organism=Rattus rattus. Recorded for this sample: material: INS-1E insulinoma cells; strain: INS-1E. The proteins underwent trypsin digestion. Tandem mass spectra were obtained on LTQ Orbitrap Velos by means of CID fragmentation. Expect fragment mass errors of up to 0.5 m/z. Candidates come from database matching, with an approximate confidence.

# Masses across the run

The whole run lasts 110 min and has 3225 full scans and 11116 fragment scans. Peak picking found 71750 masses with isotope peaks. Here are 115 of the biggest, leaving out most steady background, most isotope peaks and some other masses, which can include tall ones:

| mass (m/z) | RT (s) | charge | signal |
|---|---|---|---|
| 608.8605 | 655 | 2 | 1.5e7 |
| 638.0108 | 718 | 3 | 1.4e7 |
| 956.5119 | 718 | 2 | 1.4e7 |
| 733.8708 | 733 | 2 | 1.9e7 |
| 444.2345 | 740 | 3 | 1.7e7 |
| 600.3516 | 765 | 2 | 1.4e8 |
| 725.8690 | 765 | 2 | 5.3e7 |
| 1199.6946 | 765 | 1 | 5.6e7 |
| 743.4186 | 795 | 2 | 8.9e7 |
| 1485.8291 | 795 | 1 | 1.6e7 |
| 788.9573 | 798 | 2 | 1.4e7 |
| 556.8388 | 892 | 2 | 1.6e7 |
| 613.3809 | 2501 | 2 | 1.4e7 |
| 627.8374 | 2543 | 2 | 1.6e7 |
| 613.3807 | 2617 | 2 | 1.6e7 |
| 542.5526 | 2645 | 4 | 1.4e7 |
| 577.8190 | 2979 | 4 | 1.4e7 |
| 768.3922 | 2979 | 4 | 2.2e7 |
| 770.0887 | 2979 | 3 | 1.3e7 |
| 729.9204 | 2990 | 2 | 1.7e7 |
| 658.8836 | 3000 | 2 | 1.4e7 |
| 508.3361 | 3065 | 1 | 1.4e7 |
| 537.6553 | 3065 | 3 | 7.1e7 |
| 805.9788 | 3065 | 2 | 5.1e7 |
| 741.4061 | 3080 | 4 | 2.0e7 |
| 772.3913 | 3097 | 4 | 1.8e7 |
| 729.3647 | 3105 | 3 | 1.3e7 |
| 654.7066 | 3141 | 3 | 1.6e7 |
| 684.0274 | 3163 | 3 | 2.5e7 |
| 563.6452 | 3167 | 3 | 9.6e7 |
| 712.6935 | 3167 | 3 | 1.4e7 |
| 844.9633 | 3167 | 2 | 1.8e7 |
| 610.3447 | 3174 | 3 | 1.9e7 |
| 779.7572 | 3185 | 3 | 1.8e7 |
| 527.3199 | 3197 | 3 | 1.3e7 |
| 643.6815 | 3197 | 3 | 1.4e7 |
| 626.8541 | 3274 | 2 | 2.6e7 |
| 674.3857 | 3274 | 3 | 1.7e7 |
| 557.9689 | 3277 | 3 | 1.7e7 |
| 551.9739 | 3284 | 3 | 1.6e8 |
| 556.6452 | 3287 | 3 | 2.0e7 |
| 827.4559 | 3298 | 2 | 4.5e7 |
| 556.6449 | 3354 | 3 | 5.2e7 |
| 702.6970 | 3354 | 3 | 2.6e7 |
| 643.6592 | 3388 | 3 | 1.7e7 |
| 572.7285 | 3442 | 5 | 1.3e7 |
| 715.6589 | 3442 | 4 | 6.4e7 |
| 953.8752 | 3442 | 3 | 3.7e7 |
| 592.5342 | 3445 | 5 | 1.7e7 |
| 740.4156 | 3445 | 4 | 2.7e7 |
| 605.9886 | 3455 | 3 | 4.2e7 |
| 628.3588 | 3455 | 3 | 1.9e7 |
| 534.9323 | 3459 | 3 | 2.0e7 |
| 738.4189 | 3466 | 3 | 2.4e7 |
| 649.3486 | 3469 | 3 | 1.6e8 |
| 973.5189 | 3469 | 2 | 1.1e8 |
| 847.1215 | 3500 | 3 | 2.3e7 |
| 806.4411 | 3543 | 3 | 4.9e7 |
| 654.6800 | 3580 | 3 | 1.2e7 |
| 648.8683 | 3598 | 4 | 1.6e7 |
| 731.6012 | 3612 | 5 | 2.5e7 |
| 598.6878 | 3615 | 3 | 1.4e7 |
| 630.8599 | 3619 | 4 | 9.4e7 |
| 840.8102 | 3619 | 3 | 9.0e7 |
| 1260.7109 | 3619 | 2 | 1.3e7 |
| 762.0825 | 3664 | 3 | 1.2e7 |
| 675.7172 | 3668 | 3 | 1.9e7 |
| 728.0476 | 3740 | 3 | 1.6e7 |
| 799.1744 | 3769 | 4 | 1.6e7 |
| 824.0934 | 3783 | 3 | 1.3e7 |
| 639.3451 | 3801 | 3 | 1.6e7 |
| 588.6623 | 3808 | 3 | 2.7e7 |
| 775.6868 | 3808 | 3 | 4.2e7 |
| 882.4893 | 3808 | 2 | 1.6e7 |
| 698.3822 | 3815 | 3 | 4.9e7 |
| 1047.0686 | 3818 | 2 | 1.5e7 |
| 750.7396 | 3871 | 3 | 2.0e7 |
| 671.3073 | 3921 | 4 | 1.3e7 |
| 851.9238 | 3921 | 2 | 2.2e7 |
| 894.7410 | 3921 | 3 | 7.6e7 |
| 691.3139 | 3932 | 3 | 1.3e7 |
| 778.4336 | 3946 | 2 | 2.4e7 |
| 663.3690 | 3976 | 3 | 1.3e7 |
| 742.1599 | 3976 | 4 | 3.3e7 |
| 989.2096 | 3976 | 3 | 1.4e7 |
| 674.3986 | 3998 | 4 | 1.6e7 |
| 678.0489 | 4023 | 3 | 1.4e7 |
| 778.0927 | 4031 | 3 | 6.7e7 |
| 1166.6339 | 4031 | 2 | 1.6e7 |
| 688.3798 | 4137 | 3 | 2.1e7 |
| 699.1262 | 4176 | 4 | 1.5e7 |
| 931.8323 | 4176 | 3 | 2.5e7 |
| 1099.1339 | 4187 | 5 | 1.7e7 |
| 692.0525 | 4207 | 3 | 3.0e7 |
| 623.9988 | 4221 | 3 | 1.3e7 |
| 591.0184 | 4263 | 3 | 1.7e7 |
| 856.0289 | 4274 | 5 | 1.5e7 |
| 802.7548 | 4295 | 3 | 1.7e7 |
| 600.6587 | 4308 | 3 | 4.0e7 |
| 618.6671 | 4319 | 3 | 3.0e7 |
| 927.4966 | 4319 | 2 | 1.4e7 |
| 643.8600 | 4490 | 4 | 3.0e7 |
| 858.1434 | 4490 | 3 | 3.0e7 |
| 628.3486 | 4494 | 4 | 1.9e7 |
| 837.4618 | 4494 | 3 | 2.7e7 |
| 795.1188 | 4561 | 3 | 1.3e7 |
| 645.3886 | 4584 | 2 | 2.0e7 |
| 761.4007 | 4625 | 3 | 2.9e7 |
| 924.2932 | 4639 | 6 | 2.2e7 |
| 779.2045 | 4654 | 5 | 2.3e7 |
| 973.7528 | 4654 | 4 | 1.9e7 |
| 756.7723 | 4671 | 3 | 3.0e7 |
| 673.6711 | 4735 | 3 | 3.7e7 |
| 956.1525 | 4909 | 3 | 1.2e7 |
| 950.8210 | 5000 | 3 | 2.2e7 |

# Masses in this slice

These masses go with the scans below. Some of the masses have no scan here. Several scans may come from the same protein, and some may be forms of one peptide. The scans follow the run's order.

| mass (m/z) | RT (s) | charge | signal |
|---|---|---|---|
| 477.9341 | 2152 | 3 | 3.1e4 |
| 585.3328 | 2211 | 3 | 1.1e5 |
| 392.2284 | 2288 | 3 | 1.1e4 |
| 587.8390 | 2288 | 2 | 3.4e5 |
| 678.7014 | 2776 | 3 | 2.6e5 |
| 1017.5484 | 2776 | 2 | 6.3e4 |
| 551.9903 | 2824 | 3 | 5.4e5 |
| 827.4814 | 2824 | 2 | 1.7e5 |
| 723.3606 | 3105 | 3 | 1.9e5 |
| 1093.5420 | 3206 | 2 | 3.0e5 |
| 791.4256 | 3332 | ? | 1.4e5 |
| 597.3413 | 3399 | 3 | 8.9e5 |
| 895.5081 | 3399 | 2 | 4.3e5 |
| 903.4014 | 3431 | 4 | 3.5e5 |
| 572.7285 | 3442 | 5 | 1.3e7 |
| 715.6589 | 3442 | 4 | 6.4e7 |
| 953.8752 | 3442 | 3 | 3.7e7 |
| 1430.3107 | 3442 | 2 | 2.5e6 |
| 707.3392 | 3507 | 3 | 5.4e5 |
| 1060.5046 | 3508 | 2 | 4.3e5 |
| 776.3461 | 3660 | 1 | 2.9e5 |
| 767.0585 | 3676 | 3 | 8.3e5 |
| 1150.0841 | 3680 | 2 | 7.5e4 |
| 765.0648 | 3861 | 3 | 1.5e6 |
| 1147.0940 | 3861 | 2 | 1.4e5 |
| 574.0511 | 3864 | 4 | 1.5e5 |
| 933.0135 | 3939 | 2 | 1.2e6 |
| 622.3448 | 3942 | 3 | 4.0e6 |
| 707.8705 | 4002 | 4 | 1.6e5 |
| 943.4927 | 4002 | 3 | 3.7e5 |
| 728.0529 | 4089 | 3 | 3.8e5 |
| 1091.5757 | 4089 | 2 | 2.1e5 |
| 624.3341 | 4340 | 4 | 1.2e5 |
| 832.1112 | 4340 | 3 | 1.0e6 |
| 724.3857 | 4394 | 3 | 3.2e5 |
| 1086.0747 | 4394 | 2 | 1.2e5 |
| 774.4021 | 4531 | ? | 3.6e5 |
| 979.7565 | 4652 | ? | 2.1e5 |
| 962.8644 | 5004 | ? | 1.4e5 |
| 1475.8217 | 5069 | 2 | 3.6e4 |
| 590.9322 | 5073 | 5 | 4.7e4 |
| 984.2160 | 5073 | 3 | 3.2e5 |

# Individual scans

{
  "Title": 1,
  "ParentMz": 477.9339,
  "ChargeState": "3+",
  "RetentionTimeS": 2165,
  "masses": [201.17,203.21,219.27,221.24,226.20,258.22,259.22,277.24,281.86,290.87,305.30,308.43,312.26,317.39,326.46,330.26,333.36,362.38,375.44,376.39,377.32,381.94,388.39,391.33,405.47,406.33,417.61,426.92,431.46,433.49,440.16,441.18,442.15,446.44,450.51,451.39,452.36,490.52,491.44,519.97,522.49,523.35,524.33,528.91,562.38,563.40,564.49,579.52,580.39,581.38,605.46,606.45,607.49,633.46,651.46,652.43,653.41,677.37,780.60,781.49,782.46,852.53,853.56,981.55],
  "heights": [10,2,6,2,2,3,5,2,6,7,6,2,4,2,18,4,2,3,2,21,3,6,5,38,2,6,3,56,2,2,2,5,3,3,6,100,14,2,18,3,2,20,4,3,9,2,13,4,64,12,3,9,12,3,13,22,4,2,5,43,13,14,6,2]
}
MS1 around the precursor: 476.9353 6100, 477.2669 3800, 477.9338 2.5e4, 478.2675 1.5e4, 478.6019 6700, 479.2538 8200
Labelled peaks:
  226.20 y(1)^2
  326.46 y(3)^2
  376.39 b(1)
  377.32 b(1) M+1
  426.92 b(5)^2
  451.39 y(1)
  452.36 y(1) M+1
  491.44 b(6)^2
  523.35 b(2)
  524.33 b(2) M+1
  528.91 y(6)^2
  562.38 y(2)-18
  580.39 y(2)
  581.38 y(2) M+1
  633.46 y(3)-18
  651.46 y(3)
  652.43 b(3)
  653.41 b(3) M+1
  780.60 y(4)
  781.49 b(4)
  782.46 b(4) M+1
  852.53 b(5)
  853.56 b(5) M+1
  981.55 b(6)
First choice: (itraq8)-AFEEAEK(itraq8) (99%)
Source protein: Transitional endoplasmic reticulum ATPase (Vcp, P46462, Rattus norvegicus)

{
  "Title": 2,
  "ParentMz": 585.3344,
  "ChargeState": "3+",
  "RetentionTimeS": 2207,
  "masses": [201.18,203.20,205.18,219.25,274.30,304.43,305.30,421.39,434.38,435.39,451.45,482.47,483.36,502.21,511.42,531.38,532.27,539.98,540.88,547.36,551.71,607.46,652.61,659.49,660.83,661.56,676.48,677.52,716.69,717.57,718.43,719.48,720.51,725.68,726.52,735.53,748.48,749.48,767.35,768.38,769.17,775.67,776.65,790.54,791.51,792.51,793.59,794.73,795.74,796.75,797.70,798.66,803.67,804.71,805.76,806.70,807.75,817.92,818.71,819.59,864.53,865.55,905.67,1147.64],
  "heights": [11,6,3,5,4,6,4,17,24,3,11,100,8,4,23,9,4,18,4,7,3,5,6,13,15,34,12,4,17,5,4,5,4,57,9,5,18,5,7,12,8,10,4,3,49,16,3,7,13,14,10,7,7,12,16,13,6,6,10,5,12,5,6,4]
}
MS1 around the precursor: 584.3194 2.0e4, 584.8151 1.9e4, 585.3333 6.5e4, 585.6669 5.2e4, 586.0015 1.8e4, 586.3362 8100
Labelled peaks:
  304.43 y(2)^2
  434.38 b(1)
  435.39 b(1) M+1
  451.45 y(1)
  482.47 y(6)^2
  539.98 y(7)^2
  547.36 b(2)
  607.46 y(2)
  660.83 y(9)^2
  676.48 b(3)
  677.52 b(3) M+1
  719.48 y(3)-17
  791.51 b(4)
  792.51 b(4) M+1
  905.67 b(6)
  1147.64 b(8)
First choice: (itraq8)-ELEDGGLERK(itraq8) (99%)
Source protein: Epoxide hydrolase 1 (Ephx1, P07687, Rattus norvegicus)

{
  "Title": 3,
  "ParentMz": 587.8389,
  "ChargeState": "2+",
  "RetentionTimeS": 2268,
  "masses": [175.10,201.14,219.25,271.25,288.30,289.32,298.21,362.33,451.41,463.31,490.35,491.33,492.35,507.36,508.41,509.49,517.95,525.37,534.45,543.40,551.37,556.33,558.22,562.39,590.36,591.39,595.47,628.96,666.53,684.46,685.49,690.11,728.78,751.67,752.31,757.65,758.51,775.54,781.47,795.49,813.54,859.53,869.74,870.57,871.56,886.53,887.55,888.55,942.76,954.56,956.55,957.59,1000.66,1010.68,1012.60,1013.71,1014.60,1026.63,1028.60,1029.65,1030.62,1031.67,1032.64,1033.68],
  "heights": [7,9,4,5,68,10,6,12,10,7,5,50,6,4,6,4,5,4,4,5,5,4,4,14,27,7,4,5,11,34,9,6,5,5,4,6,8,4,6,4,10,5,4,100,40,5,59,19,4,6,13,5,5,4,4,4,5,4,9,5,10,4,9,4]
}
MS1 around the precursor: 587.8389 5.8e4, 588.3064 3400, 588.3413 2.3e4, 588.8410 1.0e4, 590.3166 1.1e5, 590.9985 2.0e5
Labelled peaks:
  175.10 y(1)
  271.25 y(2)-17
  288.30 y(2)
  362.33 b(1)
  463.31 a(2)
  491.33 b(2)
  492.35 b(2) M+1
  562.39 a(3)
  590.36 b(3)
  591.39 b(3) M+1
  666.53 y(6)-18
  684.46 y(6)
  685.49 y(6) M+1
  758.51 b(5)
  795.49 y(7)-18
  813.54 y(7)
  859.53 a(6)
  887.55 b(6)
  888.55 b(6) M+1
  1000.66 b(7)
First choice: (itraq8)-GEVPAELR (98%)
Source protein: NSFL1 cofactor p47 (Nsfl1c, O35987, Rattus norvegicus)

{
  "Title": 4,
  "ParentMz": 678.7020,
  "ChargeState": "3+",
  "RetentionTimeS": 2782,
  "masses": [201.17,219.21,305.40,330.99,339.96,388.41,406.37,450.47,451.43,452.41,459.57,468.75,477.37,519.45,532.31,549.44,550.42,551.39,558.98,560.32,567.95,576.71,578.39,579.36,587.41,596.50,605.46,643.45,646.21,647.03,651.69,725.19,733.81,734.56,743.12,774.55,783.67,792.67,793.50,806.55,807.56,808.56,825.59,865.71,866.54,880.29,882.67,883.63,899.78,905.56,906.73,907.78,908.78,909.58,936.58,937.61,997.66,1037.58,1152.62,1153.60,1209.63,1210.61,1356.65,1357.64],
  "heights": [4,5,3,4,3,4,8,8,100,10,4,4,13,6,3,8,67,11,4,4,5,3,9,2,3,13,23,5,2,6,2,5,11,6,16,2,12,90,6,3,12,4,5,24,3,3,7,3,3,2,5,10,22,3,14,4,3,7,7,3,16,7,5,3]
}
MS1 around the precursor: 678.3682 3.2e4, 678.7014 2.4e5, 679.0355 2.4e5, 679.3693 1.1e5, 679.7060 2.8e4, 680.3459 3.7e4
Labelled peaks:
  339.96 y(3)^2
  406.37 b(1)
  451.43 y(1)
  452.41 y(1) M+1
  468.75 b(6)^2
  477.37 b(2)
  519.45 b(7)^2
  550.42 y(2) or a(3)
  560.32 b(3)-18
  567.95 b(8)-18^2
  578.39 b(3)
  579.36 b(3) M+1
  596.50 b(9)-18^2
  605.46 b(9)^2 or y(8)-18^2
  733.81 b(11)-18^2
  743.12 b(11)^2
  783.67 b(12)-18^2
  792.67 b(12)^2
  807.56 b(5)
  825.59 y(4)
  882.67 y(5)
  883.63 y(5) M+1
  936.58 b(6)
  937.61 b(6) M+1
  997.66 y(6)
  1037.58 b(7)
  1152.62 b(8)
  1153.60 b(8) M+1
  1209.63 b(9)
  1210.61 b(9) M+1
  1356.65 b(10)
  1357.64 b(10) M+1
First choice: (itraq8)-TATTQETDGFQVK(itraq8) (99%)
Source protein: SWI/SNF related, matrix associated, actin dependent regulator of chromatin, subfamily d, member 1 (Smarcd1, D3ZBS9, Rattus norvegicus)

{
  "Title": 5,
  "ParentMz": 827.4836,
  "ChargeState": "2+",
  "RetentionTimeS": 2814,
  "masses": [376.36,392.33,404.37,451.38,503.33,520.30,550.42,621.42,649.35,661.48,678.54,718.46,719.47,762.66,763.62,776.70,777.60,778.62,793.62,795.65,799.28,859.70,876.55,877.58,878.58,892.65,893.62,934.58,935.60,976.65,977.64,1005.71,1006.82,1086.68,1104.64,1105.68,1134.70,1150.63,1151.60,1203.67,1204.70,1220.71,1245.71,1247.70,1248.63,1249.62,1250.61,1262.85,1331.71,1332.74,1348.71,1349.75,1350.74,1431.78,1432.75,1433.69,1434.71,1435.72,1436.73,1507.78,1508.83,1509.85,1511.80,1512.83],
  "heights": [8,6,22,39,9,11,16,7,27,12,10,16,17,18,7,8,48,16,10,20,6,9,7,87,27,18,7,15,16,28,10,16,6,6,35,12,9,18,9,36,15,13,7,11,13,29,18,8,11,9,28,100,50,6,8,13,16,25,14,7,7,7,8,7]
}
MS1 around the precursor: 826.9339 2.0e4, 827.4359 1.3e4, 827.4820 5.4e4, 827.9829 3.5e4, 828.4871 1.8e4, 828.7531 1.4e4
Labelled peaks:
  392.33 b(1)
  451.38 y(1)
  503.33 b(2)-17
  520.30 b(2)
  550.42 y(2)
  621.42 a(3)
  649.35 b(3)
  661.48 y(3)-17
  678.54 y(3)
  777.60 y(4)
  778.62 y(4) M+1
  877.58 b(5)
  878.58 b(5) M+1
  892.65 y(5)
  893.62 y(5) M+1
  976.65 b(6)
  977.64 b(6) M+1
  1005.71 y(6)
  1006.82 y(6) M+1
  1086.68 b(7)-18
  1104.64 b(7)
  1105.68 b(7) M+1
  1134.70 y(7)
  1203.67 b(8)
  1204.70 b(8) M+1
  1245.71 y(8)-17
  1262.85 y(8)
First choice: (itraq8)-SQELDVQVK(itraq8) (99%)
Source protein: Extended synaptotagmin-1 (Esyt1, Q9Z1X1, Rattus norvegicus)

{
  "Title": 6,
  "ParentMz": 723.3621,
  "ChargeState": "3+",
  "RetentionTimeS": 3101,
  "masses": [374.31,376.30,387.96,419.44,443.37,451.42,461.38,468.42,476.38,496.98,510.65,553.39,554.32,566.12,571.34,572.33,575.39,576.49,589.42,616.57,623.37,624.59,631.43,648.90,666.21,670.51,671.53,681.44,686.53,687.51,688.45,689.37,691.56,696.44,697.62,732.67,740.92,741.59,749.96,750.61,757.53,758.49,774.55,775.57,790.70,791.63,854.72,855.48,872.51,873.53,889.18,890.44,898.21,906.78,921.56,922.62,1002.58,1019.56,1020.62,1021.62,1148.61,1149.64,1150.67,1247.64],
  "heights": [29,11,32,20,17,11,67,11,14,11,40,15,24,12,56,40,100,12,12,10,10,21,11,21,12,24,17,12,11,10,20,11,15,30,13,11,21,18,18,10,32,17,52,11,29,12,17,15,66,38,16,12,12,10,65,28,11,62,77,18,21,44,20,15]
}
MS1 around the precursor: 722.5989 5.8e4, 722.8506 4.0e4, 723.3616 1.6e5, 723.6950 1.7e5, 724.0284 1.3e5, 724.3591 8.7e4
Labelled peaks:
  374.31 y(3)
  419.44 b(1)
  461.38 y(4)
  476.38 b(2)
  510.65 y(9)^2
  571.34 y(5)-18
  575.39 b(3) or b(8)^2
  589.42 y(5)
  624.59 y(11)^2
  648.90 b(9)^2
  688.45 y(6)
  689.37 y(6) M+1
  740.92 b(11)^2
  774.55 b(5)
  790.70 b(12)^2
  854.72 b(13)^2
  872.51 y(8)
  873.53 y(8) M+1
  889.18 b(14)-18^2
  898.21 b(14)^2
  921.56 b(6)
  922.62 b(6) M+1
  1002.58 b(7)-18 or y(9)-17
  1019.56 y(9)
  1020.62 b(7)
  1021.62 b(7) M+1
  1148.61 y(10)
  1149.64 b(8)
  1150.67 b(8) M+1
  1247.64 y(11)
First choice: (itraq8)-NGVQAM(ox)VEFD(-h2o)SVQSAQR (40%); (itraq8)-NGVQAM(ox)VEFDS(-h2o)VQSAQR (25%); (itraq8)-NGVQAM(ox)VEFDSVQS(-h2o)AQR (20%)
Too few site-determining ions to place the modification firmly.
Source protein: Heterogeneous nuclear ribonucleoprotein L (Hnrnpl, F1LQ48, Rattus norvegicus)

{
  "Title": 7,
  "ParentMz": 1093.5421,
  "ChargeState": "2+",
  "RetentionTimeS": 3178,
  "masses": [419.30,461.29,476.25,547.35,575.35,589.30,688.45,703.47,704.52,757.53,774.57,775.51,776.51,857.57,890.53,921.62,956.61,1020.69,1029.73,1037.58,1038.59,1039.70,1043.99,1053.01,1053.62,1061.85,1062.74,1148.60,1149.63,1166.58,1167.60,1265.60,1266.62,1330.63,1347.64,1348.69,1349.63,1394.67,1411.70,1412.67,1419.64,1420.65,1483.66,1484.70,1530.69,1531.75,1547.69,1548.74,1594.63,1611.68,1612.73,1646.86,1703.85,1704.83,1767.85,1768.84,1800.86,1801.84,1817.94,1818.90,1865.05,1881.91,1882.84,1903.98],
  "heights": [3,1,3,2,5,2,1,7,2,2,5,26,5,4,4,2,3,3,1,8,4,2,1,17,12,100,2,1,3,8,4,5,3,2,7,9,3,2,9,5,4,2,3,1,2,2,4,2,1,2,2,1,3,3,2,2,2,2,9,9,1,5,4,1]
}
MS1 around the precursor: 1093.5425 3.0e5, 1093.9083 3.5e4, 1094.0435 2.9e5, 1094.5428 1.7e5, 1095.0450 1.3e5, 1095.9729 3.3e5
Labelled peaks:
  419.30 b(1)
  461.29 y(4)
  476.25 b(2)
  547.35 a(3)
  575.35 b(3)
  589.30 y(5)
  688.45 y(6)
  703.47 b(4)
  704.52 b(4) M+1
  774.57 b(5)
  775.51 y(7)
  776.51 y(7) M+1
  890.53 y(8)
  921.62 b(6)
  1020.69 b(7)
  1037.58 y(9)
  1038.59 y(9) M+1
  1148.60 y(10)-18
  1149.63 b(8)
  1166.58 y(10)
  1167.60 y(10) M+1
  1265.60 y(11)
  1266.62 y(11) M+1
  1411.70 b(10)
  1483.66 y(13)
  1484.70 y(13) M+1
  1611.68 y(14)
  1612.73 y(14) M+1
  1767.85 y(16)
  1768.84 y(16) M+1
First choice: (itraq8)-NGVQAM(ox)VEFDSVQSAQR (99%)
Source protein: Heterogeneous nuclear ribonucleoprotein L (Hnrnpl, F1LQ48, Rattus norvegicus)

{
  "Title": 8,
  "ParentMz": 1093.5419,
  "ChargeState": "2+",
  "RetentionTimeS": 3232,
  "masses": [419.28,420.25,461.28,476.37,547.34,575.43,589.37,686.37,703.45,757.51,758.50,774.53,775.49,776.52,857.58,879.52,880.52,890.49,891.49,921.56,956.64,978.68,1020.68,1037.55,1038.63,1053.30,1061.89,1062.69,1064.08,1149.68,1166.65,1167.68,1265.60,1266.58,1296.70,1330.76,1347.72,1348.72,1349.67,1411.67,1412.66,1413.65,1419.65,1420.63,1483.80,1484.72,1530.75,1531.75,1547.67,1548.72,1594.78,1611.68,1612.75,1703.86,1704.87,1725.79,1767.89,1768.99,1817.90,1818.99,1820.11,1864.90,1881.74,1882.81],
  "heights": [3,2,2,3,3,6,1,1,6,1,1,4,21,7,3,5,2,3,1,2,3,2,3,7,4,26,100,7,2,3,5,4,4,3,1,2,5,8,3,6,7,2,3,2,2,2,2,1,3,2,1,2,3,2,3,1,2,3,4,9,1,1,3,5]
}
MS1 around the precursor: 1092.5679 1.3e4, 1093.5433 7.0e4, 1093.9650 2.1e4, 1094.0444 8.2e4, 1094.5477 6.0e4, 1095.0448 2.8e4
Same precursor as scan 7. Recurring here: that scan's y(5), y(7), y(8), y(9), y(10), y(11), y(13) and y(14).
Labelled peaks:
  419.28 b(1)
  461.28 y(4)
  476.37 b(2)
  547.34 a(3)
  575.43 b(3)
  589.37 y(5)
  703.45 b(4)
  774.53 b(5)
  775.49 y(7)
  776.52 y(7) M+1
  890.49 y(8)
  891.49 y(8) M+1
  921.56 b(6)
  1020.68 b(7)
  1037.55 y(9)
  1038.63 y(9) M+1
  1149.68 b(8)
  1166.65 y(10)
  1167.68 y(10) M+1
  1265.60 y(11)
  1266.58 y(11) M+1
  1296.70 b(9)
  1411.67 b(10)
  1412.66 y(12)
  1413.65 y(12) M+1
  1483.80 y(13)
  1484.72 y(13) M+1
  1611.68 y(14)
  1612.75 y(14) M+1
First choice: (itraq8)-NGVQAM(ox)VEFDSVQSAQR (99%)
Source protein: Heterogeneous nuclear ribonucleoprotein L (Hnrnpl, F1LQ48, Rattus norvegicus)

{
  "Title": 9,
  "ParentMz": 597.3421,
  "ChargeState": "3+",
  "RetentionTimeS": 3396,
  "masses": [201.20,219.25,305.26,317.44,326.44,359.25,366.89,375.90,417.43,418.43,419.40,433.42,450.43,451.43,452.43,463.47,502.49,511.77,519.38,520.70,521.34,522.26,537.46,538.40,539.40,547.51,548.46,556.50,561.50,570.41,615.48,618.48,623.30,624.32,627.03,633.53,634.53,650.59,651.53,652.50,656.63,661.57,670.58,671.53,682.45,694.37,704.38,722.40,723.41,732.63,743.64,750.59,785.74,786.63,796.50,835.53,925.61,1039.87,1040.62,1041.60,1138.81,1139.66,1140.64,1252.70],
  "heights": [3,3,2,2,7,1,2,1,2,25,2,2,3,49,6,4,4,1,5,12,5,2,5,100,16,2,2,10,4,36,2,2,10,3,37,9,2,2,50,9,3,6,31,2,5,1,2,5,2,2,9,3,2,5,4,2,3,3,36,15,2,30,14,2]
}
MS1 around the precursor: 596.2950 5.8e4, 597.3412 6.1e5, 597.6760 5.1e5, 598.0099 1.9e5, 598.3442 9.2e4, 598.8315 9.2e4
Labelled peaks:
  326.44 y(3)^2
  418.43 b(1)
  419.40 b(1) M+1
  451.43 y(1)
  452.43 y(1) M+1
  463.47 b(5)^2
  519.38 b(2)
  520.70 b(6)^2
  538.40 y(2)
  539.40 y(2) M+1
  561.50 b(7)-18^2
  570.41 b(7)^2
  627.03 b(8)^2
  633.53 y(3)-18
  651.53 y(3)
  652.50 y(3) M+1
  661.57 b(9)-18^2
  670.58 b(9)^2
  682.45 b(3)
  750.59 y(4)
  796.50 b(4)
  925.61 b(5)
  1040.62 b(6)
  1041.60 b(6) M+1
  1139.66 b(7)
  1140.64 b(7) M+1
  1252.70 b(8)
First choice: (itraq8)-ITYNEDVLSK(itraq8) (99%)
Source protein: E3 ubiquitin-protein ligase ZNRF2 (Znrf2, M0RBD9, Rattus norvegicus)

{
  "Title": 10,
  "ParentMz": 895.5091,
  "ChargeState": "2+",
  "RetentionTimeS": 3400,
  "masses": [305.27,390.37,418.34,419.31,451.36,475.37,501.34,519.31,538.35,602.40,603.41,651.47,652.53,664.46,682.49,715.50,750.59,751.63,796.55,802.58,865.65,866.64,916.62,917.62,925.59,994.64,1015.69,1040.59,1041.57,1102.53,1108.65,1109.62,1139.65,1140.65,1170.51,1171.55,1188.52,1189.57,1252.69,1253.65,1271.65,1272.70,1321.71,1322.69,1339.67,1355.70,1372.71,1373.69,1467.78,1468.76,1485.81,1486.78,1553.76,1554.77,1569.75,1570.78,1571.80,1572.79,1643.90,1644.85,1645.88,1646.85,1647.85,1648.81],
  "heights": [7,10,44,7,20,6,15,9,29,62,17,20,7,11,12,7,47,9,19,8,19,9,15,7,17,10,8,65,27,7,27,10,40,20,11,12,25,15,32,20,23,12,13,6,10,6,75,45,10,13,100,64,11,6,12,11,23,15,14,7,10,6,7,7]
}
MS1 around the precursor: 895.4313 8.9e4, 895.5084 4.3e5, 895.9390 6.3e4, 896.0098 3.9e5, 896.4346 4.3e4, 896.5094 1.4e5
Same neutral mass as scan 9, at another charge and at about the same time. Shared peaks include scan 9's b(5), b(6), b(7), b(8), y(1), y(2), y(3) and y(4).
Labelled peaks:
  390.37 a(1)
  418.34 b(1)
  419.31 b(1) M+1
  451.36 y(1)
  501.34 b(2)-18
  519.31 b(2)
  538.35 y(2)
  651.47 y(3)
  652.53 y(3) M+1
  664.46 b(3)-18
  682.49 b(3)
  750.59 y(4)
  751.63 y(4) M+1
  796.55 b(4)
  865.65 y(5)
  866.64 y(5) M+1
  925.59 b(5)
  994.64 y(6)
  1040.59 b(6)
  1041.57 b(6) M+1
  1108.65 y(7)
  1109.62 y(7) M+1
  1139.65 b(7)
  1140.65 b(7) M+1
  1252.69 b(8)
  1253.65 b(8) M+1
  1271.65 y(8)
  1272.70 y(8) M+1
  1321.71 b(9)-18
  1339.67 b(9)
  1355.70 y(9)-17
  1372.71 y(9)
  1373.69 y(9) M+1
First choice: (itraq8)-ITYNEDVLSK(itraq8) (99%)
Source protein: E3 ubiquitin-protein ligase ZNRF2 (Znrf2, M0RBD9, Rattus norvegicus)

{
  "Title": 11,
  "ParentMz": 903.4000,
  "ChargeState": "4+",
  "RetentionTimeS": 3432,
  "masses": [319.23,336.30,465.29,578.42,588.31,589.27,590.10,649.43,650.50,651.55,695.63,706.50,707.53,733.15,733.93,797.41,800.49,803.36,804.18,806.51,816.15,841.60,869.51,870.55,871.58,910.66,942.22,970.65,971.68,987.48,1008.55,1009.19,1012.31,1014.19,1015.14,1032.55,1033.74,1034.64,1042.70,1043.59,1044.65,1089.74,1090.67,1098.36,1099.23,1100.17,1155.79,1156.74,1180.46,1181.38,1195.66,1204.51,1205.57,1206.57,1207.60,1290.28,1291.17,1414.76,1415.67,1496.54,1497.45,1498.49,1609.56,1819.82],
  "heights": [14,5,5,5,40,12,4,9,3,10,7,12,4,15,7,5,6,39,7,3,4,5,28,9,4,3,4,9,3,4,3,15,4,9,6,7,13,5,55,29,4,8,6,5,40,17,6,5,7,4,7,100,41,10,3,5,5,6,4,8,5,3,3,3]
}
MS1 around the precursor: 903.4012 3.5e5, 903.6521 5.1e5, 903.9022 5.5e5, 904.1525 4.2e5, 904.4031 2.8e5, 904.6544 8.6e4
Labelled peaks:
  319.23 y(3)
  465.29 b(1)
  578.42 b(2)
  588.31 y(6)
  589.27 y(6) M+1
  649.43 b(3)
  650.50 b(3) M+1
  651.55 b(9)^2
  706.50 b(4)
  707.53 b(4) M+1
  733.15 y(20)^3
  800.49 y(8)
  803.36 y(22)^3
  869.51 b(5)
  870.55 b(5) M+1
  942.22 y(16)^2
  970.65 y(17)^2
  1014.19 y(18)^2
  1032.55 b(6)
  1033.74 y(19)-18^2
  1042.70 y(19)^2
  1089.74 b(7) or y(20)-18^2
  1099.23 y(20)^2
  1155.79 y(21)^2
  1204.51 y(22)^2 or b(8)
  1290.28 y(24)^2
  1414.76 b(10)
  1415.67 b(10) M+1
First choice: (itraq8)-C(cam)LAGYYGDPIIGSGDHC(cam)RPC(cam)PC(cam)PDGPDSGR (99%)
Source protein: Laminin subunit beta-1 (Lamb1, A0A8I5ZQ25, Rattus norvegicus)

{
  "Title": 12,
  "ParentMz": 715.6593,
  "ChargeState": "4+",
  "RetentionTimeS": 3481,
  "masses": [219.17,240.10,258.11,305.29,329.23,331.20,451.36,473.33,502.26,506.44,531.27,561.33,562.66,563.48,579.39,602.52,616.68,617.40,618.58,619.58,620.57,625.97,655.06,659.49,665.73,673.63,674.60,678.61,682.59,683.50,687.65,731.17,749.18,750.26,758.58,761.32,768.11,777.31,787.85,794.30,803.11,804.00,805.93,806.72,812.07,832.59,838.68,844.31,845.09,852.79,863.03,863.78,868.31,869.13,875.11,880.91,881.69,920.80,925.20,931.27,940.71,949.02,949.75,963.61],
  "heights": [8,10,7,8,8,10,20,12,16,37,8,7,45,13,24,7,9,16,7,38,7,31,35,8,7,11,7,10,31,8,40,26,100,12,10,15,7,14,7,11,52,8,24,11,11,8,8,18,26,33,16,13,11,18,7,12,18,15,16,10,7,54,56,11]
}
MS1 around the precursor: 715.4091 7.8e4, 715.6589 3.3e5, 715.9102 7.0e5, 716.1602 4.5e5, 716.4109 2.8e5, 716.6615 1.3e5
Labelled peaks:
  240.10 b(3)-18
  258.11 b(3)
  329.23 b(4)
  451.36 y(1)
  506.44 y(3)^2
  531.27 b(6)
  561.33 y(2)-18
  579.39 y(2)
  619.58 y(5)^2
  625.97 b(10)^2
  655.06 y(6)^2
  682.59 b(11)^2
  749.18 y(8)^2
  761.32 b(17)^3
  777.31 y(13)^3
  803.11 b(14)-18^2
  805.93 y(9)^2
  812.07 b(14)^2
  863.03 y(10)^2
  868.31 b(15)^2 or y(16)^3
  920.80 y(11)^2
  925.20 b(16)^2
  949.02 y(12)^2
  963.61 b(7)
First choice: (ac)-ASGADSK(itraq8)GDDLSTAILK(itraq8)QK(itraq8) (99%)
Source protein: Transitional endoplasmic reticulum ATPase (Vcp, P46462, Rattus norvegicus)

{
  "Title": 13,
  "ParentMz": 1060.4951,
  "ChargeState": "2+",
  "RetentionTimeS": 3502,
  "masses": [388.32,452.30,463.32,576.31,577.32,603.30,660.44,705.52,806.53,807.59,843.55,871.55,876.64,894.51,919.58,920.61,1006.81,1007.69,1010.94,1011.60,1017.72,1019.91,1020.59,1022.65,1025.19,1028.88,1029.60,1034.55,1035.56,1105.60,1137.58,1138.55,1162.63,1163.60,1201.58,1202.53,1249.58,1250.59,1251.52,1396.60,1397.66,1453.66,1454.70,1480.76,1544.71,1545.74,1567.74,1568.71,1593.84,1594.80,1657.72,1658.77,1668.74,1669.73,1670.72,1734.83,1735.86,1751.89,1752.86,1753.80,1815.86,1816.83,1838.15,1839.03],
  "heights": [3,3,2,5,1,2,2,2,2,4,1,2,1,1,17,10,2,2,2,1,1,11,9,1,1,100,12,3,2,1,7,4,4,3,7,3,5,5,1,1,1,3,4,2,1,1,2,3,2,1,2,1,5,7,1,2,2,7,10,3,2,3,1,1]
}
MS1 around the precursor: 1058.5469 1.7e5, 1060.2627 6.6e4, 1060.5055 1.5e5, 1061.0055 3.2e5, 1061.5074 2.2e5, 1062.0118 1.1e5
Labelled peaks:
  452.30 b(1)
  576.31 y(4)
  577.32 y(4) M+1
  806.53 y(6)
  919.58 y(7)
  920.61 y(7) M+1
  1034.55 y(8)
  1035.56 y(8) M+1
  1162.63 y(10)
  1163.60 y(10) M+1
  1201.58 b(9)
  1202.53 b(9) M+1
  1249.58 y(11)
  1250.59 y(11) M+1
  1453.66 y(13)
  1454.70 y(13) M+1
  1544.71 b(12)
  1545.74 b(12) M+1
  1668.74 y(15)
First choice: (itraq8)-M(ox)TNGFSGADLTEIC(cam)QR (90%)
Source protein: Transitional endoplasmic reticulum ATPase (Vcp, P46462, Rattus norvegicus)

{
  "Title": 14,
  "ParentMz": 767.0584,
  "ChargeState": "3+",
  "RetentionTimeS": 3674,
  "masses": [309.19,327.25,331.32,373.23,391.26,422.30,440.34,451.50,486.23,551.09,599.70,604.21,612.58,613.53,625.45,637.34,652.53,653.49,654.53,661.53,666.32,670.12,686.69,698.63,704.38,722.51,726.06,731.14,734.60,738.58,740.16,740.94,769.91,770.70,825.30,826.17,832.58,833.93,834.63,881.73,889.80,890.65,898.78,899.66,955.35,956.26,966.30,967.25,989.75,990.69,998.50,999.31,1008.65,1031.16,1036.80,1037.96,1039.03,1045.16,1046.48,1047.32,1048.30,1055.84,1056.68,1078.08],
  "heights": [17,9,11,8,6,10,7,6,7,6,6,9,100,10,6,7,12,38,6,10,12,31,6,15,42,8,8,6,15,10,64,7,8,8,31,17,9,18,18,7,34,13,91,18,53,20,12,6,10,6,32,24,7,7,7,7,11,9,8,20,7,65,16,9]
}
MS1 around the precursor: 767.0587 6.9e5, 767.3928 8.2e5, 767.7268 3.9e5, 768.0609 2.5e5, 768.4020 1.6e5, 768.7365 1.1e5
Labelled peaks:
  331.32 y(2)
  373.23 b(3)-18
  391.26 b(3)
  486.23 b(4)-18
  612.58 y(7)^2
  666.32 y(14)^3
  670.12 y(8)^2
  704.38 y(15)^3
  734.60 y(9)^2
  769.91 y(10)^2
  833.93 y(11)^2
  898.78 y(12)^2
  955.35 y(13)^2
  989.75 y(14)-18^2
  998.50 y(14)^2
  1055.84 y(15)^2
First choice: (ac)-M(ox)NSLEQAEDLK(itraq8)AFERR (99%)
Source protein: Nuclear envelope phosphatase-regulatory subunit 1 (RGD1308816_predicted, A6KDA6, Rattus norvegicus)

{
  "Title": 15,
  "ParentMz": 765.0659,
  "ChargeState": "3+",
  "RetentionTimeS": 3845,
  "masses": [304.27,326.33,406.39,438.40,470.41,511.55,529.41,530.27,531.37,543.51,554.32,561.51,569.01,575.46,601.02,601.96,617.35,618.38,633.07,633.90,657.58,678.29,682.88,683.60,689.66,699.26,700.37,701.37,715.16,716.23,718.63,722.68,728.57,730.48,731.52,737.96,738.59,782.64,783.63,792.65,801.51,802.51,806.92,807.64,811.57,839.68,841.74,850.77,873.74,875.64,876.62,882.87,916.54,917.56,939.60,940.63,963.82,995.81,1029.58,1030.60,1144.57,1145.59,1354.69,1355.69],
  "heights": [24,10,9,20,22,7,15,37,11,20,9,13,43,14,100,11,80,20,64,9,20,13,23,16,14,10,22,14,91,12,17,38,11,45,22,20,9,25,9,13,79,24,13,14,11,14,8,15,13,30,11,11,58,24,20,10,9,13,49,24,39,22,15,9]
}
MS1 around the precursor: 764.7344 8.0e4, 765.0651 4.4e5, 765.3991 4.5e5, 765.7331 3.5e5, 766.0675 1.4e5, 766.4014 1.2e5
Labelled peaks:
  304.27 y(2)
  470.41 b(5)^2
  530.27 y(4)
  531.37 y(4) M+1
  575.46 b(7)^2
  617.35 y(5)
  618.38 y(5) M+1
  633.07 b(8)^2
  689.66 b(9)^2
  730.48 y(6)
  731.52 y(6) M+1
  737.96 b(10)-18^2
  782.64 b(11)^2
  792.65 b(4)
  801.51 y(7)
  802.51 y(7) M+1
  873.74 b(13)-18^2
  882.87 b(13)^2
  916.54 y(8)
  917.56 y(8) M+1
  939.60 b(5)
  940.63 b(5) M+1
  995.81 b(15)^2
  1029.58 y(9)
  1030.60 y(9) M+1
  1144.57 y(10)
  1145.59 y(10) M+1
  1354.69 y(12)
  1355.69 y(12) M+1
First choice: (itraq8)-RM(ox)LAM(ox)PLDLDALSPEER (99%)
Source protein: Mitochondrial ribosomal protein L55 (Predicted), isoform CRA_a (Mrpl55, A6HEY4, Rattus norvegicus)

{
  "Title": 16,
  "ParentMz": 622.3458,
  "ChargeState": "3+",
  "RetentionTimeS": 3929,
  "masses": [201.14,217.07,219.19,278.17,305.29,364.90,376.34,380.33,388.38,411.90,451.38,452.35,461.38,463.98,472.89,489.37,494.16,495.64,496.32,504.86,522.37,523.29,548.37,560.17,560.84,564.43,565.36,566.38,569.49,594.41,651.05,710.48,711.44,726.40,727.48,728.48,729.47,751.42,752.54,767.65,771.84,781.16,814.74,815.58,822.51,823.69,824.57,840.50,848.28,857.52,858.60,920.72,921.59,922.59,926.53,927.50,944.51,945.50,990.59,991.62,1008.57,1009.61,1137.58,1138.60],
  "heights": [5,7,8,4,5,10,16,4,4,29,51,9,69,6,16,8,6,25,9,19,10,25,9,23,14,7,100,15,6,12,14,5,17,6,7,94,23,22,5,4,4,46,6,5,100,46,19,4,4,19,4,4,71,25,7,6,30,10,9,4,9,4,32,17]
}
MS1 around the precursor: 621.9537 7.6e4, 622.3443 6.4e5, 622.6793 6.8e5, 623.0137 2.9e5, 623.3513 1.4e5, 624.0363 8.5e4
Labelled peaks:
  364.90 y(3)^2
  376.34 b(1)
  411.90 b(5)^2
  451.38 y(1)
  452.35 y(1) M+1
  461.38 a(2) or b(6)^2
  463.98 y(5)-18^2
  472.89 y(5)^2
  489.37 b(2)
  504.86 b(7)^2
  522.37 y(6)^2
  548.37 y(2)-17
  565.36 y(2)
  566.38 y(2) M+1
  569.49 b(8)^2
  651.05 b(9)^2
  710.48 y(3)-18
  711.44 y(3)-17
  728.48 y(3)
  729.47 y(3) M+1
  751.42 b(4)
  752.54 b(4) M+1
  822.51 b(5)
  823.69 b(5) M+1
  840.50 y(4)-17
  857.52 y(4)
  858.60 y(4) M+1
  921.59 b(6)
  922.59 b(6) M+1
  926.53 y(5)-18
  944.51 y(5)
  945.50 y(5) M+1
  990.59 b(7)-18
  991.62 b(7)-18 M+1
  1008.57 b(7)
  1009.61 b(7) M+1
  1137.58 b(8)
  1138.60 b(8) M+1
First choice: (itraq8)-ALDFAVSEYNK(itraq8) (99%)
Source protein: Cystatin-C (Cst3, P14841, Rattus norvegicus)

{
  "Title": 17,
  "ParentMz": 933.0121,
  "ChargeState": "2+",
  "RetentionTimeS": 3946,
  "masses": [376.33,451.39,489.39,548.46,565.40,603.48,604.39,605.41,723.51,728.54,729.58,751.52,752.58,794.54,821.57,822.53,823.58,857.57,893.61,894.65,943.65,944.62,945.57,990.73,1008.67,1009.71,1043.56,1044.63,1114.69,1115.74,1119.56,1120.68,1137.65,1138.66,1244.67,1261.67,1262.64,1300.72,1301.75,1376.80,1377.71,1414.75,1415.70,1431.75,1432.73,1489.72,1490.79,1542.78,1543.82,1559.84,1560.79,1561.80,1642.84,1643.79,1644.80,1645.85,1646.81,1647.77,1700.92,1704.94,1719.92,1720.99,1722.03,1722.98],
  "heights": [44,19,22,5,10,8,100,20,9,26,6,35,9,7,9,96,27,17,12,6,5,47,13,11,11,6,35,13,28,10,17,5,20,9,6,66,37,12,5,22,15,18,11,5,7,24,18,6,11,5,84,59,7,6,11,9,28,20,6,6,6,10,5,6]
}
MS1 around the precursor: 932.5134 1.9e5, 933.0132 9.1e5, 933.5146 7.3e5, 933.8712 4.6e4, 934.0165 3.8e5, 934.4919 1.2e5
Same neutral mass as scan 16, in a different charge state and at about the same time. The peaks in common include that scan's b(5), b(7), b(8), y(1), y(2), y(3), y(4) and y(5).
Labelled peaks:
  376.33 b(1)
  451.39 y(1)
  489.39 b(2)
  548.46 y(2)-17
  565.40 y(2)
  604.39 b(3)
  605.41 b(3) M+1
  723.51 a(4)
  728.54 y(3)
  729.58 y(3) M+1
  751.52 b(4)
  752.58 b(4) M+1
  794.54 a(5)
  822.53 b(5)
  823.58 b(5) M+1
  857.57 y(4)
  893.61 a(6)
  944.62 y(5)
  945.57 y(5) M+1
  1008.67 b(7)
  1009.71 b(7) M+1
  1043.56 y(6)
  1044.63 y(6) M+1
  1114.69 y(7)
  1115.74 y(7) M+1
  1119.56 b(8)-18
  1137.65 b(8)
  1138.66 b(8) M+1
  1244.67 y(8)-17
  1261.67 y(8)
  1262.64 y(8) M+1
  1300.72 b(9)
  1301.75 b(9) M+1
  1376.80 y(9)
  1377.71 y(9) M+1
  1414.75 b(10)
  1415.70 b(10) M+1
  1489.72 y(10)
  1490.79 y(10) M+1
First choice: (itraq8)-ALDFAVSEYNK(itraq8) (99%)
Source protein: Cystatin-C (Cst3, P14841, Rattus norvegicus)

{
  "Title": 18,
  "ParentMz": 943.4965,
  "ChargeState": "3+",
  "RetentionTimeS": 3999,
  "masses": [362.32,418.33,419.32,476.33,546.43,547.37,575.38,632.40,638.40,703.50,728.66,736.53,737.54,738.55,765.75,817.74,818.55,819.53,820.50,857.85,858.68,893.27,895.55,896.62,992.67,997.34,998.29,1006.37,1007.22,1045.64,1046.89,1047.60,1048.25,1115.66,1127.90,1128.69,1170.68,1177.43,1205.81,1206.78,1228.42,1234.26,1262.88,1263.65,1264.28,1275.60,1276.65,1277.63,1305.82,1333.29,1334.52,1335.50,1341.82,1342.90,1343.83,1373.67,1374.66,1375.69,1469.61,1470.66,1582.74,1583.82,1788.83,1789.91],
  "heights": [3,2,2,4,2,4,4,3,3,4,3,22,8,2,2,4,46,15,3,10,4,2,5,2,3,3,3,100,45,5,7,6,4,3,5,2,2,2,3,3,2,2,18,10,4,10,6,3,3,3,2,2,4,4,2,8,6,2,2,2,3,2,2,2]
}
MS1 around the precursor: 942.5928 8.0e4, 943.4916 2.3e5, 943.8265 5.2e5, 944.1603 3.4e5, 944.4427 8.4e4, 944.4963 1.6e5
Labelled peaks:
  362.32 b(1)
  476.33 b(3)
  547.37 a(4)
  575.38 b(4)
  632.40 b(5)
  703.50 b(6)
  728.66 b(13)^2
  736.53 y(6)
  737.54 y(6) M+1
  818.55 b(7)
  819.53 b(7) M+1
  857.85 y(15)^2
  1006.37 y(18)^2
  1045.64 y(9)
  1115.66 b(10)
  1127.90 y(21)^2
  1234.26 y(24)^2
  1262.88 b(23)-17^2
  1373.67 y(12)
  1374.66 y(12) M+1
First choice: (itraq8)-GGGVGADPAEALRPAC(cam)PPDYTLALR (99%)
Source protein: Neuroligin-2 (Nlgn2, Q62888, Rattus norvegicus)

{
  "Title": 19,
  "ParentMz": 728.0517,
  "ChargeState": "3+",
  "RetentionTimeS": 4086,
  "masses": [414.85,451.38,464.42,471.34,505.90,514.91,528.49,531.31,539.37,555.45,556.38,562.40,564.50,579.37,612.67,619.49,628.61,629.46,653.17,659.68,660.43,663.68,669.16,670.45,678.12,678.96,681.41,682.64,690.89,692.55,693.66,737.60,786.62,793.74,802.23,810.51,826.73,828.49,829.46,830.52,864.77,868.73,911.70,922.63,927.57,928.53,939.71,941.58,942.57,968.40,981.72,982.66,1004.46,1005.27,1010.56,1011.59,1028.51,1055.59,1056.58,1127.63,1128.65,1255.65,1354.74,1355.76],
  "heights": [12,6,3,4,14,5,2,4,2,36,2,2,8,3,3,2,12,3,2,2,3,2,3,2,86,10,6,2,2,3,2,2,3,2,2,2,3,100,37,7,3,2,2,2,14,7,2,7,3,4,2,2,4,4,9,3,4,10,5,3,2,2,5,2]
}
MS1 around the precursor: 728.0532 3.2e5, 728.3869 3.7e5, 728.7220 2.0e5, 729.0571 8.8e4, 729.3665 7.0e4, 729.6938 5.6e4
Labelled peaks:
  414.85 y(7)^2 or b(5)^2
  464.42 y(8)^2
  528.49 y(9)^2
  531.31 y(4)
  539.37 b(2)
  555.45 b(8)-18^2
  564.50 b(8)^2
  628.61 b(9)^2
  660.43 y(5)
  678.12 y(12)^2 or b(10)^2
  681.41 b(4)
  828.49 y(7) or b(5)
  927.57 y(8)
  928.53 y(8) M+1
  941.58 b(6)
  942.57 b(6) M+1
  1010.56 b(7)-18
  1011.59 b(7)-18 M+1
  1028.51 b(7)
  1055.59 y(9)
  1056.58 y(9) M+1
  1127.63 b(8)
  1128.65 b(8) M+1
  1255.65 b(9)
First choice: (itraq8)-SM(ox)AAFLSVQVPAEDQIR (99%)
Source protein: Ectopic P-granules 5 autophagy tethering factor (Epg5, A0A0G2JZ84, Rattus norvegicus)

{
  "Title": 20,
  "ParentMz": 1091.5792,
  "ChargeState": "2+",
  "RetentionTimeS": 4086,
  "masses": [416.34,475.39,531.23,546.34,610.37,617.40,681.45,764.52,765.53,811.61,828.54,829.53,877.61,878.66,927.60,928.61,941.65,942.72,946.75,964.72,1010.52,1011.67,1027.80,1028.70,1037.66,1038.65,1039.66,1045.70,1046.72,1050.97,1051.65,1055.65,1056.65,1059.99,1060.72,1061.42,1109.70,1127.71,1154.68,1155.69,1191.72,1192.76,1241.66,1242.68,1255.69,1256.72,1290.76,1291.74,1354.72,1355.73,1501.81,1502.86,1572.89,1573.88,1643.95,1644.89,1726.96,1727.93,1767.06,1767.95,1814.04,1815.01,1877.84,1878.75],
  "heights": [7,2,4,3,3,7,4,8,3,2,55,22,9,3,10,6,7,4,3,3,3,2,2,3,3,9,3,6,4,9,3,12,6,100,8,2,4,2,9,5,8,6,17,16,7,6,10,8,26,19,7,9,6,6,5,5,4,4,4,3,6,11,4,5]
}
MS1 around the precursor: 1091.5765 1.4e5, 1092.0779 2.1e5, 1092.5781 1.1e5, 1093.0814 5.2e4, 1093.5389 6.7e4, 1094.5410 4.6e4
The same neutral mass as scan 19, in a different charge state and at about the same time. Recurring here: scan 19's b(4), b(6), b(7), b(8), b(9), y(4), y(8) and y(9).
Labelled peaks:
  416.34 y(3)
  531.23 y(4)
  610.37 b(3)
  681.45 b(4)
  828.54 y(7) or b(5)
  927.60 y(8)
  928.61 y(8) M+1
  941.65 b(6)
  942.72 b(6) M+1
  1010.52 b(7)-18
  1011.67 b(7)-18 M+1
  1028.70 b(7)
  1037.66 y(9)-18
  1038.65 y(9)-17
  1039.66 y(9)-17 M+1
  1055.65 y(9)
  1056.65 y(9) M+1
  1109.70 b(8)-18
  1127.71 b(8)
  1154.68 y(10)
  1155.69 y(10) M+1
  1241.66 y(11)
  1242.68 y(11) M+1
  1255.69 b(9)
  1256.72 b(9) M+1
  1354.72 y(12) or b(10)
  1501.81 y(13)
  1572.89 y(14)
  1573.88 y(14) M+1
  1643.95 y(15)
  1644.89 y(15) M+1
  1767.06 b(14)
  1767.95 b(14) M+1
First choice: (itraq8)-SM(ox)AAFLSVQVPAEDQIR (99%)
Source protein: Ectopic P-granules 5 autophagy tethering factor (Epg5, A0A0G2JZ84, Rattus norvegicus)

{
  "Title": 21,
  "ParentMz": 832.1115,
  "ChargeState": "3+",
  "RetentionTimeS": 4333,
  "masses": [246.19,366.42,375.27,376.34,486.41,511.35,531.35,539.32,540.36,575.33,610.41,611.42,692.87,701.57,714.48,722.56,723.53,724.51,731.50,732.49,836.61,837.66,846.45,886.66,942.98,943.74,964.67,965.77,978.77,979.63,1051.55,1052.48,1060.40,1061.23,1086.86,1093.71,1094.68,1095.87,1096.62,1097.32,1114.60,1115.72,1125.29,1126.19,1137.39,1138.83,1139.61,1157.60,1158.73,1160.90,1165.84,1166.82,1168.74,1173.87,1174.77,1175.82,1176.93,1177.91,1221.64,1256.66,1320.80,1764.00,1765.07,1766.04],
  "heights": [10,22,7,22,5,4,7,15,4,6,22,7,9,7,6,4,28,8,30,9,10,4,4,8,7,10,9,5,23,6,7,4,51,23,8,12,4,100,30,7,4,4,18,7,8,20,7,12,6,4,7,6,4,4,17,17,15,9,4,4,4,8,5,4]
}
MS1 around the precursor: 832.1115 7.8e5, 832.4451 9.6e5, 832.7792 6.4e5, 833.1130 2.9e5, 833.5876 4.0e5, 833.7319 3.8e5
Labelled peaks:
  246.19 y(2)
  366.42 y(6)^2
  375.27 y(3)
  376.34 b(1)
  511.35 a(2)
  531.35 y(4)
  539.32 b(2)
  540.36 b(2) M+1
  610.41 b(3)
  611.42 b(3) M+1
  701.57 y(13)^2
  714.48 y(6)-17
  723.53 b(4)
  724.51 b(4) M+1
  731.50 y(6)
  732.49 y(6) M+1
  836.61 b(5)
  837.66 b(5) M+1
  846.45 y(7)
  886.66 y(16)^2
  942.98 y(17)^2
  964.67 b(6)
  965.77 b(6) M+1
  978.77 y(18)^2
  1060.40 y(19)^2
  1093.71 b(7)
  1094.68 b(7) M+1
  1125.29 b(18)^2
  1157.60 y(11)-17
  1158.73 y(11)-17 M+1
  1160.90 b(19)^2
  1174.77 y(11)
  1221.64 b(8)
  1256.66 y(12)-17
  1320.80 b(9)
  1764.00 b(14)
  1765.07 b(14) M+1
First choice: (itraq8)-AYALLQEQVGGTLDAEREAR (99%)
Source protein: Janus kinase and microtubule-interacting protein 1 (Jakmip1, Q3SWS9, Rattus norvegicus)

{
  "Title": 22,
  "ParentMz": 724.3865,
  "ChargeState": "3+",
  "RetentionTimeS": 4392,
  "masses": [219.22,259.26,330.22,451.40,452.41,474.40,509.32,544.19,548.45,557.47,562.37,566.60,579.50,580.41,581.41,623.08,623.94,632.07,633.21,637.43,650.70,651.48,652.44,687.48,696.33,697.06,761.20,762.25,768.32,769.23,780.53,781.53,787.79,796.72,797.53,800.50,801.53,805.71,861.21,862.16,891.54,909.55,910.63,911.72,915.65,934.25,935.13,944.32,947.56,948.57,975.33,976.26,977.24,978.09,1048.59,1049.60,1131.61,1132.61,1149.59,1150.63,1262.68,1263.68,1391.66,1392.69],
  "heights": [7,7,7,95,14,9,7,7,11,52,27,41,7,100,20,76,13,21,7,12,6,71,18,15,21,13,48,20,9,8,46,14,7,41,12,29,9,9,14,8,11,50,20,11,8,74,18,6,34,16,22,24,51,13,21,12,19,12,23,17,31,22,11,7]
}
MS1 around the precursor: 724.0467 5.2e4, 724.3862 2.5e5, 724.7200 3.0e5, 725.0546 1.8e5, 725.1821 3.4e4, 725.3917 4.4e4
Labelled peaks:
  451.40 y(1)
  452.41 y(1) M+1
  474.40 b(5)^2
  509.32 b(2)
  562.37 y(7)^2 or y(2)-18
  566.60 b(7)-18^2
  580.41 y(2)
  581.41 y(2) M+1
  623.08 b(8)-18^2
  632.07 b(8)^2
  637.43 b(3)
  651.48 y(3)
  652.44 y(3) M+1
  687.48 b(9)-18^2
  696.33 b(9)^2
  761.20 b(10)^2
  768.32 y(10)^2
  780.53 y(4)
  781.53 y(4) M+1
  796.72 b(11)^2
  800.50 b(4)
  801.53 b(4) M+1
  861.21 b(12)^2
  891.54 y(5)-18
  909.55 y(5)
  910.63 y(5) M+1
  947.56 b(5)
  948.57 b(5) M+1
  1048.59 b(6)
  1049.60 b(6) M+1
  1131.61 b(7)-18
  1132.61 b(7)-18 M+1
  1149.59 b(7)
  1150.63 b(7) M+1
  1262.68 b(8)
  1263.68 b(8) M+1
  1391.66 b(9)
  1392.69 b(9) M+1
First choice: (itraq8)-GFQYFTTLEEAEK(itraq8) (99%)
Source protein: Sodium-independent sulfate anion transporter (Slc26a11, F1M067, Rattus norvegicus)

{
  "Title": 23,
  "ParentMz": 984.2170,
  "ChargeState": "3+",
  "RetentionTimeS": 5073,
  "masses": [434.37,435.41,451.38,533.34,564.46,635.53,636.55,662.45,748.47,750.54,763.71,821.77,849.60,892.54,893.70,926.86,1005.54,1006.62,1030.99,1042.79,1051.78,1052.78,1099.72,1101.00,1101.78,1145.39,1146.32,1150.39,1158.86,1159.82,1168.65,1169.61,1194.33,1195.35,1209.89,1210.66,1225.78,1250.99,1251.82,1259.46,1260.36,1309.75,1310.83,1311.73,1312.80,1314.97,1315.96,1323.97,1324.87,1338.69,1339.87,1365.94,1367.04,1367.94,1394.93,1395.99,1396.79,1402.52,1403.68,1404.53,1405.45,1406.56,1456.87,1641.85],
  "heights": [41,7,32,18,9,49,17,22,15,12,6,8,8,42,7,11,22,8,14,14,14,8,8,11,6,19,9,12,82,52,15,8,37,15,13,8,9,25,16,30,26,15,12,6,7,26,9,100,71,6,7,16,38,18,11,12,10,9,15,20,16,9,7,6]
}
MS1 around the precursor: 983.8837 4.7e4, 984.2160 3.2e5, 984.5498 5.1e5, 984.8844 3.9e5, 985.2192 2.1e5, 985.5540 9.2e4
Labelled peaks:
  434.37 b(1)
  435.41 b(1) M+1
  451.38 y(1)
  533.34 b(2)
  564.46 y(2)
  635.53 y(3)
  636.55 y(3) M+1
  662.45 b(3)
  750.54 y(4)
  821.77 b(11)^2
  849.60 y(5)
  892.54 b(5)
  893.70 b(5) M+1
  926.86 b(13)^2
  1005.54 b(6)
  1006.62 b(6) M+1
  1042.79 b(15)-18^2
  1051.78 b(15)^2
  1099.72 y(7)
  1101.00 b(16)^2
  1145.39 y(17)^2
  1158.86 b(17)^2
  1168.65 b(7)
  1169.61 b(7) M+1
  1194.33 b(18)^2
  1209.89 y(18)^2
  1225.78 b(8)
  1250.99 b(19)^2 or y(19)-17^2
  1259.46 y(19)^2
  1309.75 y(9)
  1338.69 b(9)
  1456.87 y(10)
  1641.85 b(11)
First choice: (itraq8)-EVETEIYGLRFPLSYVDALK(itraq8) (99%)
Source protein: Ribosomal oxygenase 2 (Riox2, Q8CFC1, Rattus norvegicus)

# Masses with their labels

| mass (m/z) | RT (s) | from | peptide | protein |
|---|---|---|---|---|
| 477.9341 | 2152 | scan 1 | (itraq8)-AFEEAEK(itraq8) | Vcp |
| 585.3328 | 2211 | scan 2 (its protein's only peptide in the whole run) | (itraq8)-ELEDGGLERK(itraq8) | Ephx1 (rests on one peptide) |
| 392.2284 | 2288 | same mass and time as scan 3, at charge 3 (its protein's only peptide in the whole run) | (itraq8)-GEVPAELR | Nsfl1c (rests on one peptide) |
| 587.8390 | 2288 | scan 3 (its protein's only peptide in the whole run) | (itraq8)-GEVPAELR | Nsfl1c (rests on one peptide) |
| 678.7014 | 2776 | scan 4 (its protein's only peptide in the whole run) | (itraq8)-TATTQETDGFQVK(itraq8) | Smarcd1 (rests on one peptide) |
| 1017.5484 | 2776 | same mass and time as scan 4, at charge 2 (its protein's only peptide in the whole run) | (itraq8)-TATTQETDGFQVK(itraq8) | Smarcd1 (rests on one peptide) |
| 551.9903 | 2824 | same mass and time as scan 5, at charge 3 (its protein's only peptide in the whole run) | (itraq8)-SQELDVQVK(itraq8) | Esyt1 (rests on one peptide) |
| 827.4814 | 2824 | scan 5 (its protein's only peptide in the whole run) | (itraq8)-SQELDVQVK(itraq8) | Esyt1 (rests on one peptide) |
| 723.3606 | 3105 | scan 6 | (itraq8)-NGVQAM(ox)VEFD(-h2o)SVQSAQR (site uncertain) | Hnrnpl |
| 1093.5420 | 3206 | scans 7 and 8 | (itraq8)-NGVQAM(ox)VEFDSVQSAQR | Hnrnpl |
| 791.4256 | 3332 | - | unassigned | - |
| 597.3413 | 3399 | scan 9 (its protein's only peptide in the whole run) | (itraq8)-ITYNEDVLSK(itraq8) | Znrf2 (rests on one peptide) |
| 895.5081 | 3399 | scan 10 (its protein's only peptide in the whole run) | (itraq8)-ITYNEDVLSK(itraq8) | Znrf2 (rests on one peptide) |
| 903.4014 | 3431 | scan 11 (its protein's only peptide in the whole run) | (itraq8)-C(cam)LAGYYGDPIIGSGDHC(cam)RPC(cam)PC(cam)PDGPDSGR | Lamb1 (rests on one peptide) |
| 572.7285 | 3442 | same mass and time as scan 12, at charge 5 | (ac)-ASGADSK(itraq8)GDDLSTAILK(itraq8)QK(itraq8) | Vcp |
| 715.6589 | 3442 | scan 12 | (ac)-ASGADSK(itraq8)GDDLSTAILK(itraq8)QK(itraq8) | Vcp |
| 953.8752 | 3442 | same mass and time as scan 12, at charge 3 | (ac)-ASGADSK(itraq8)GDDLSTAILK(itraq8)QK(itraq8) | Vcp |
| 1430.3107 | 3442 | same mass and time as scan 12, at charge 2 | (ac)-ASGADSK(itraq8)GDDLSTAILK(itraq8)QK(itraq8) | Vcp |
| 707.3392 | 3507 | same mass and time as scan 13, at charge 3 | (itraq8)-M(ox)TNGFSGADLTEIC(cam)QR | Vcp |
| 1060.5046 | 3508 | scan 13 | (itraq8)-M(ox)TNGFSGADLTEIC(cam)QR | Vcp |
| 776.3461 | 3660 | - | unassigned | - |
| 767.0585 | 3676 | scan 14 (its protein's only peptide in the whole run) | (ac)-M(ox)NSLEQAEDLK(itraq8)AFERR | Nuclear envelope phosphatase-regulatory subunit 1 (A6KDA6) (rests on one peptide) |
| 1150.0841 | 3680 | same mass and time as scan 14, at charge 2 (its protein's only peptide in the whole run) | (ac)-M(ox)NSLEQAEDLK(itraq8)AFERR | Nuclear envelope phosphatase-regulatory subunit 1 (A6KDA6) (rests on one peptide) |
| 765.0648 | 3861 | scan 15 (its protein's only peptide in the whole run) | (itraq8)-RM(ox)LAM(ox)PLDLDALSPEER | Mrpl55 (rests on one peptide) |
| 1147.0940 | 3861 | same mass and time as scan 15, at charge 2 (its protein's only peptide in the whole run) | (itraq8)-RM(ox)LAM(ox)PLDLDALSPEER | Mrpl55 (rests on one peptide) |
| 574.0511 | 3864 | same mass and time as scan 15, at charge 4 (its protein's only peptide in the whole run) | (itraq8)-RM(ox)LAM(ox)PLDLDALSPEER | Mrpl55 (rests on one peptide) |
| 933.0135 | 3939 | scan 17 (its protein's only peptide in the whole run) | (itraq8)-ALDFAVSEYNK(itraq8) | Cst3 (rests on one peptide) |
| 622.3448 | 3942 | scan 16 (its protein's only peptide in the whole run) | (itraq8)-ALDFAVSEYNK(itraq8) | Cst3 (rests on one peptide) |
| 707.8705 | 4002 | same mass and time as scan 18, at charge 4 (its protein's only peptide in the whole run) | (itraq8)-GGGVGADPAEALRPAC(cam)PPDYTLALR | Nlgn2 (rests on one peptide) |
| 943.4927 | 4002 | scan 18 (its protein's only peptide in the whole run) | (itraq8)-GGGVGADPAEALRPAC(cam)PPDYTLALR | Nlgn2 (rests on one peptide) |
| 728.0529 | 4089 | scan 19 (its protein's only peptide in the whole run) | (itraq8)-SM(ox)AAFLSVQVPAEDQIR | Epg5 (rests on one peptide) |
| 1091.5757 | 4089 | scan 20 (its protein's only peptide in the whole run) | (itraq8)-SM(ox)AAFLSVQVPAEDQIR | Epg5 (rests on one peptide) |
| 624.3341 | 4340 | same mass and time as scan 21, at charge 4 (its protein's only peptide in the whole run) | (itraq8)-AYALLQEQVGGTLDAEREAR | Jakmip1 (rests on one peptide) |
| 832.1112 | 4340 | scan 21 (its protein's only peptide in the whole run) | (itraq8)-AYALLQEQVGGTLDAEREAR | Jakmip1 (rests on one peptide) |
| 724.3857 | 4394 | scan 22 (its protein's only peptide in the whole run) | (itraq8)-GFQYFTTLEEAEK(itraq8) | Slc26a11 (rests on one peptide) |
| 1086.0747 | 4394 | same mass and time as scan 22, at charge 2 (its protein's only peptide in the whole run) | (itraq8)-GFQYFTTLEEAEK(itraq8) | Slc26a11 (rests on one peptide) |
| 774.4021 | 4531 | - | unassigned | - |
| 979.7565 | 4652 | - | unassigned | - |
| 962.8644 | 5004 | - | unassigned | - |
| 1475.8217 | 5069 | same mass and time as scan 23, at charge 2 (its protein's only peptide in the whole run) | (itraq8)-EVETEIYGLRFPLSYVDALK(itraq8) | Riox2 (rests on one peptide) |
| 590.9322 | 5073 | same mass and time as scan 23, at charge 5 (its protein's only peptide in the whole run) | (itraq8)-EVETEIYGLRFPLSYVDALK(itraq8) | Riox2 (rests on one peptide) |
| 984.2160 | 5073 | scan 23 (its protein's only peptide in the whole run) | (itraq8)-EVETEIYGLRFPLSYVDALK(itraq8) | Riox2 (rests on one peptide) |

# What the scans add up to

- Scans 1, 12 and 13: 3 peptides of Transitional endoplasmic reticulum ATPase (Vcp, P46462, Rattus norvegicus). These scans cover residues 2-20, 289-295 and 678-693 of its 806 residues.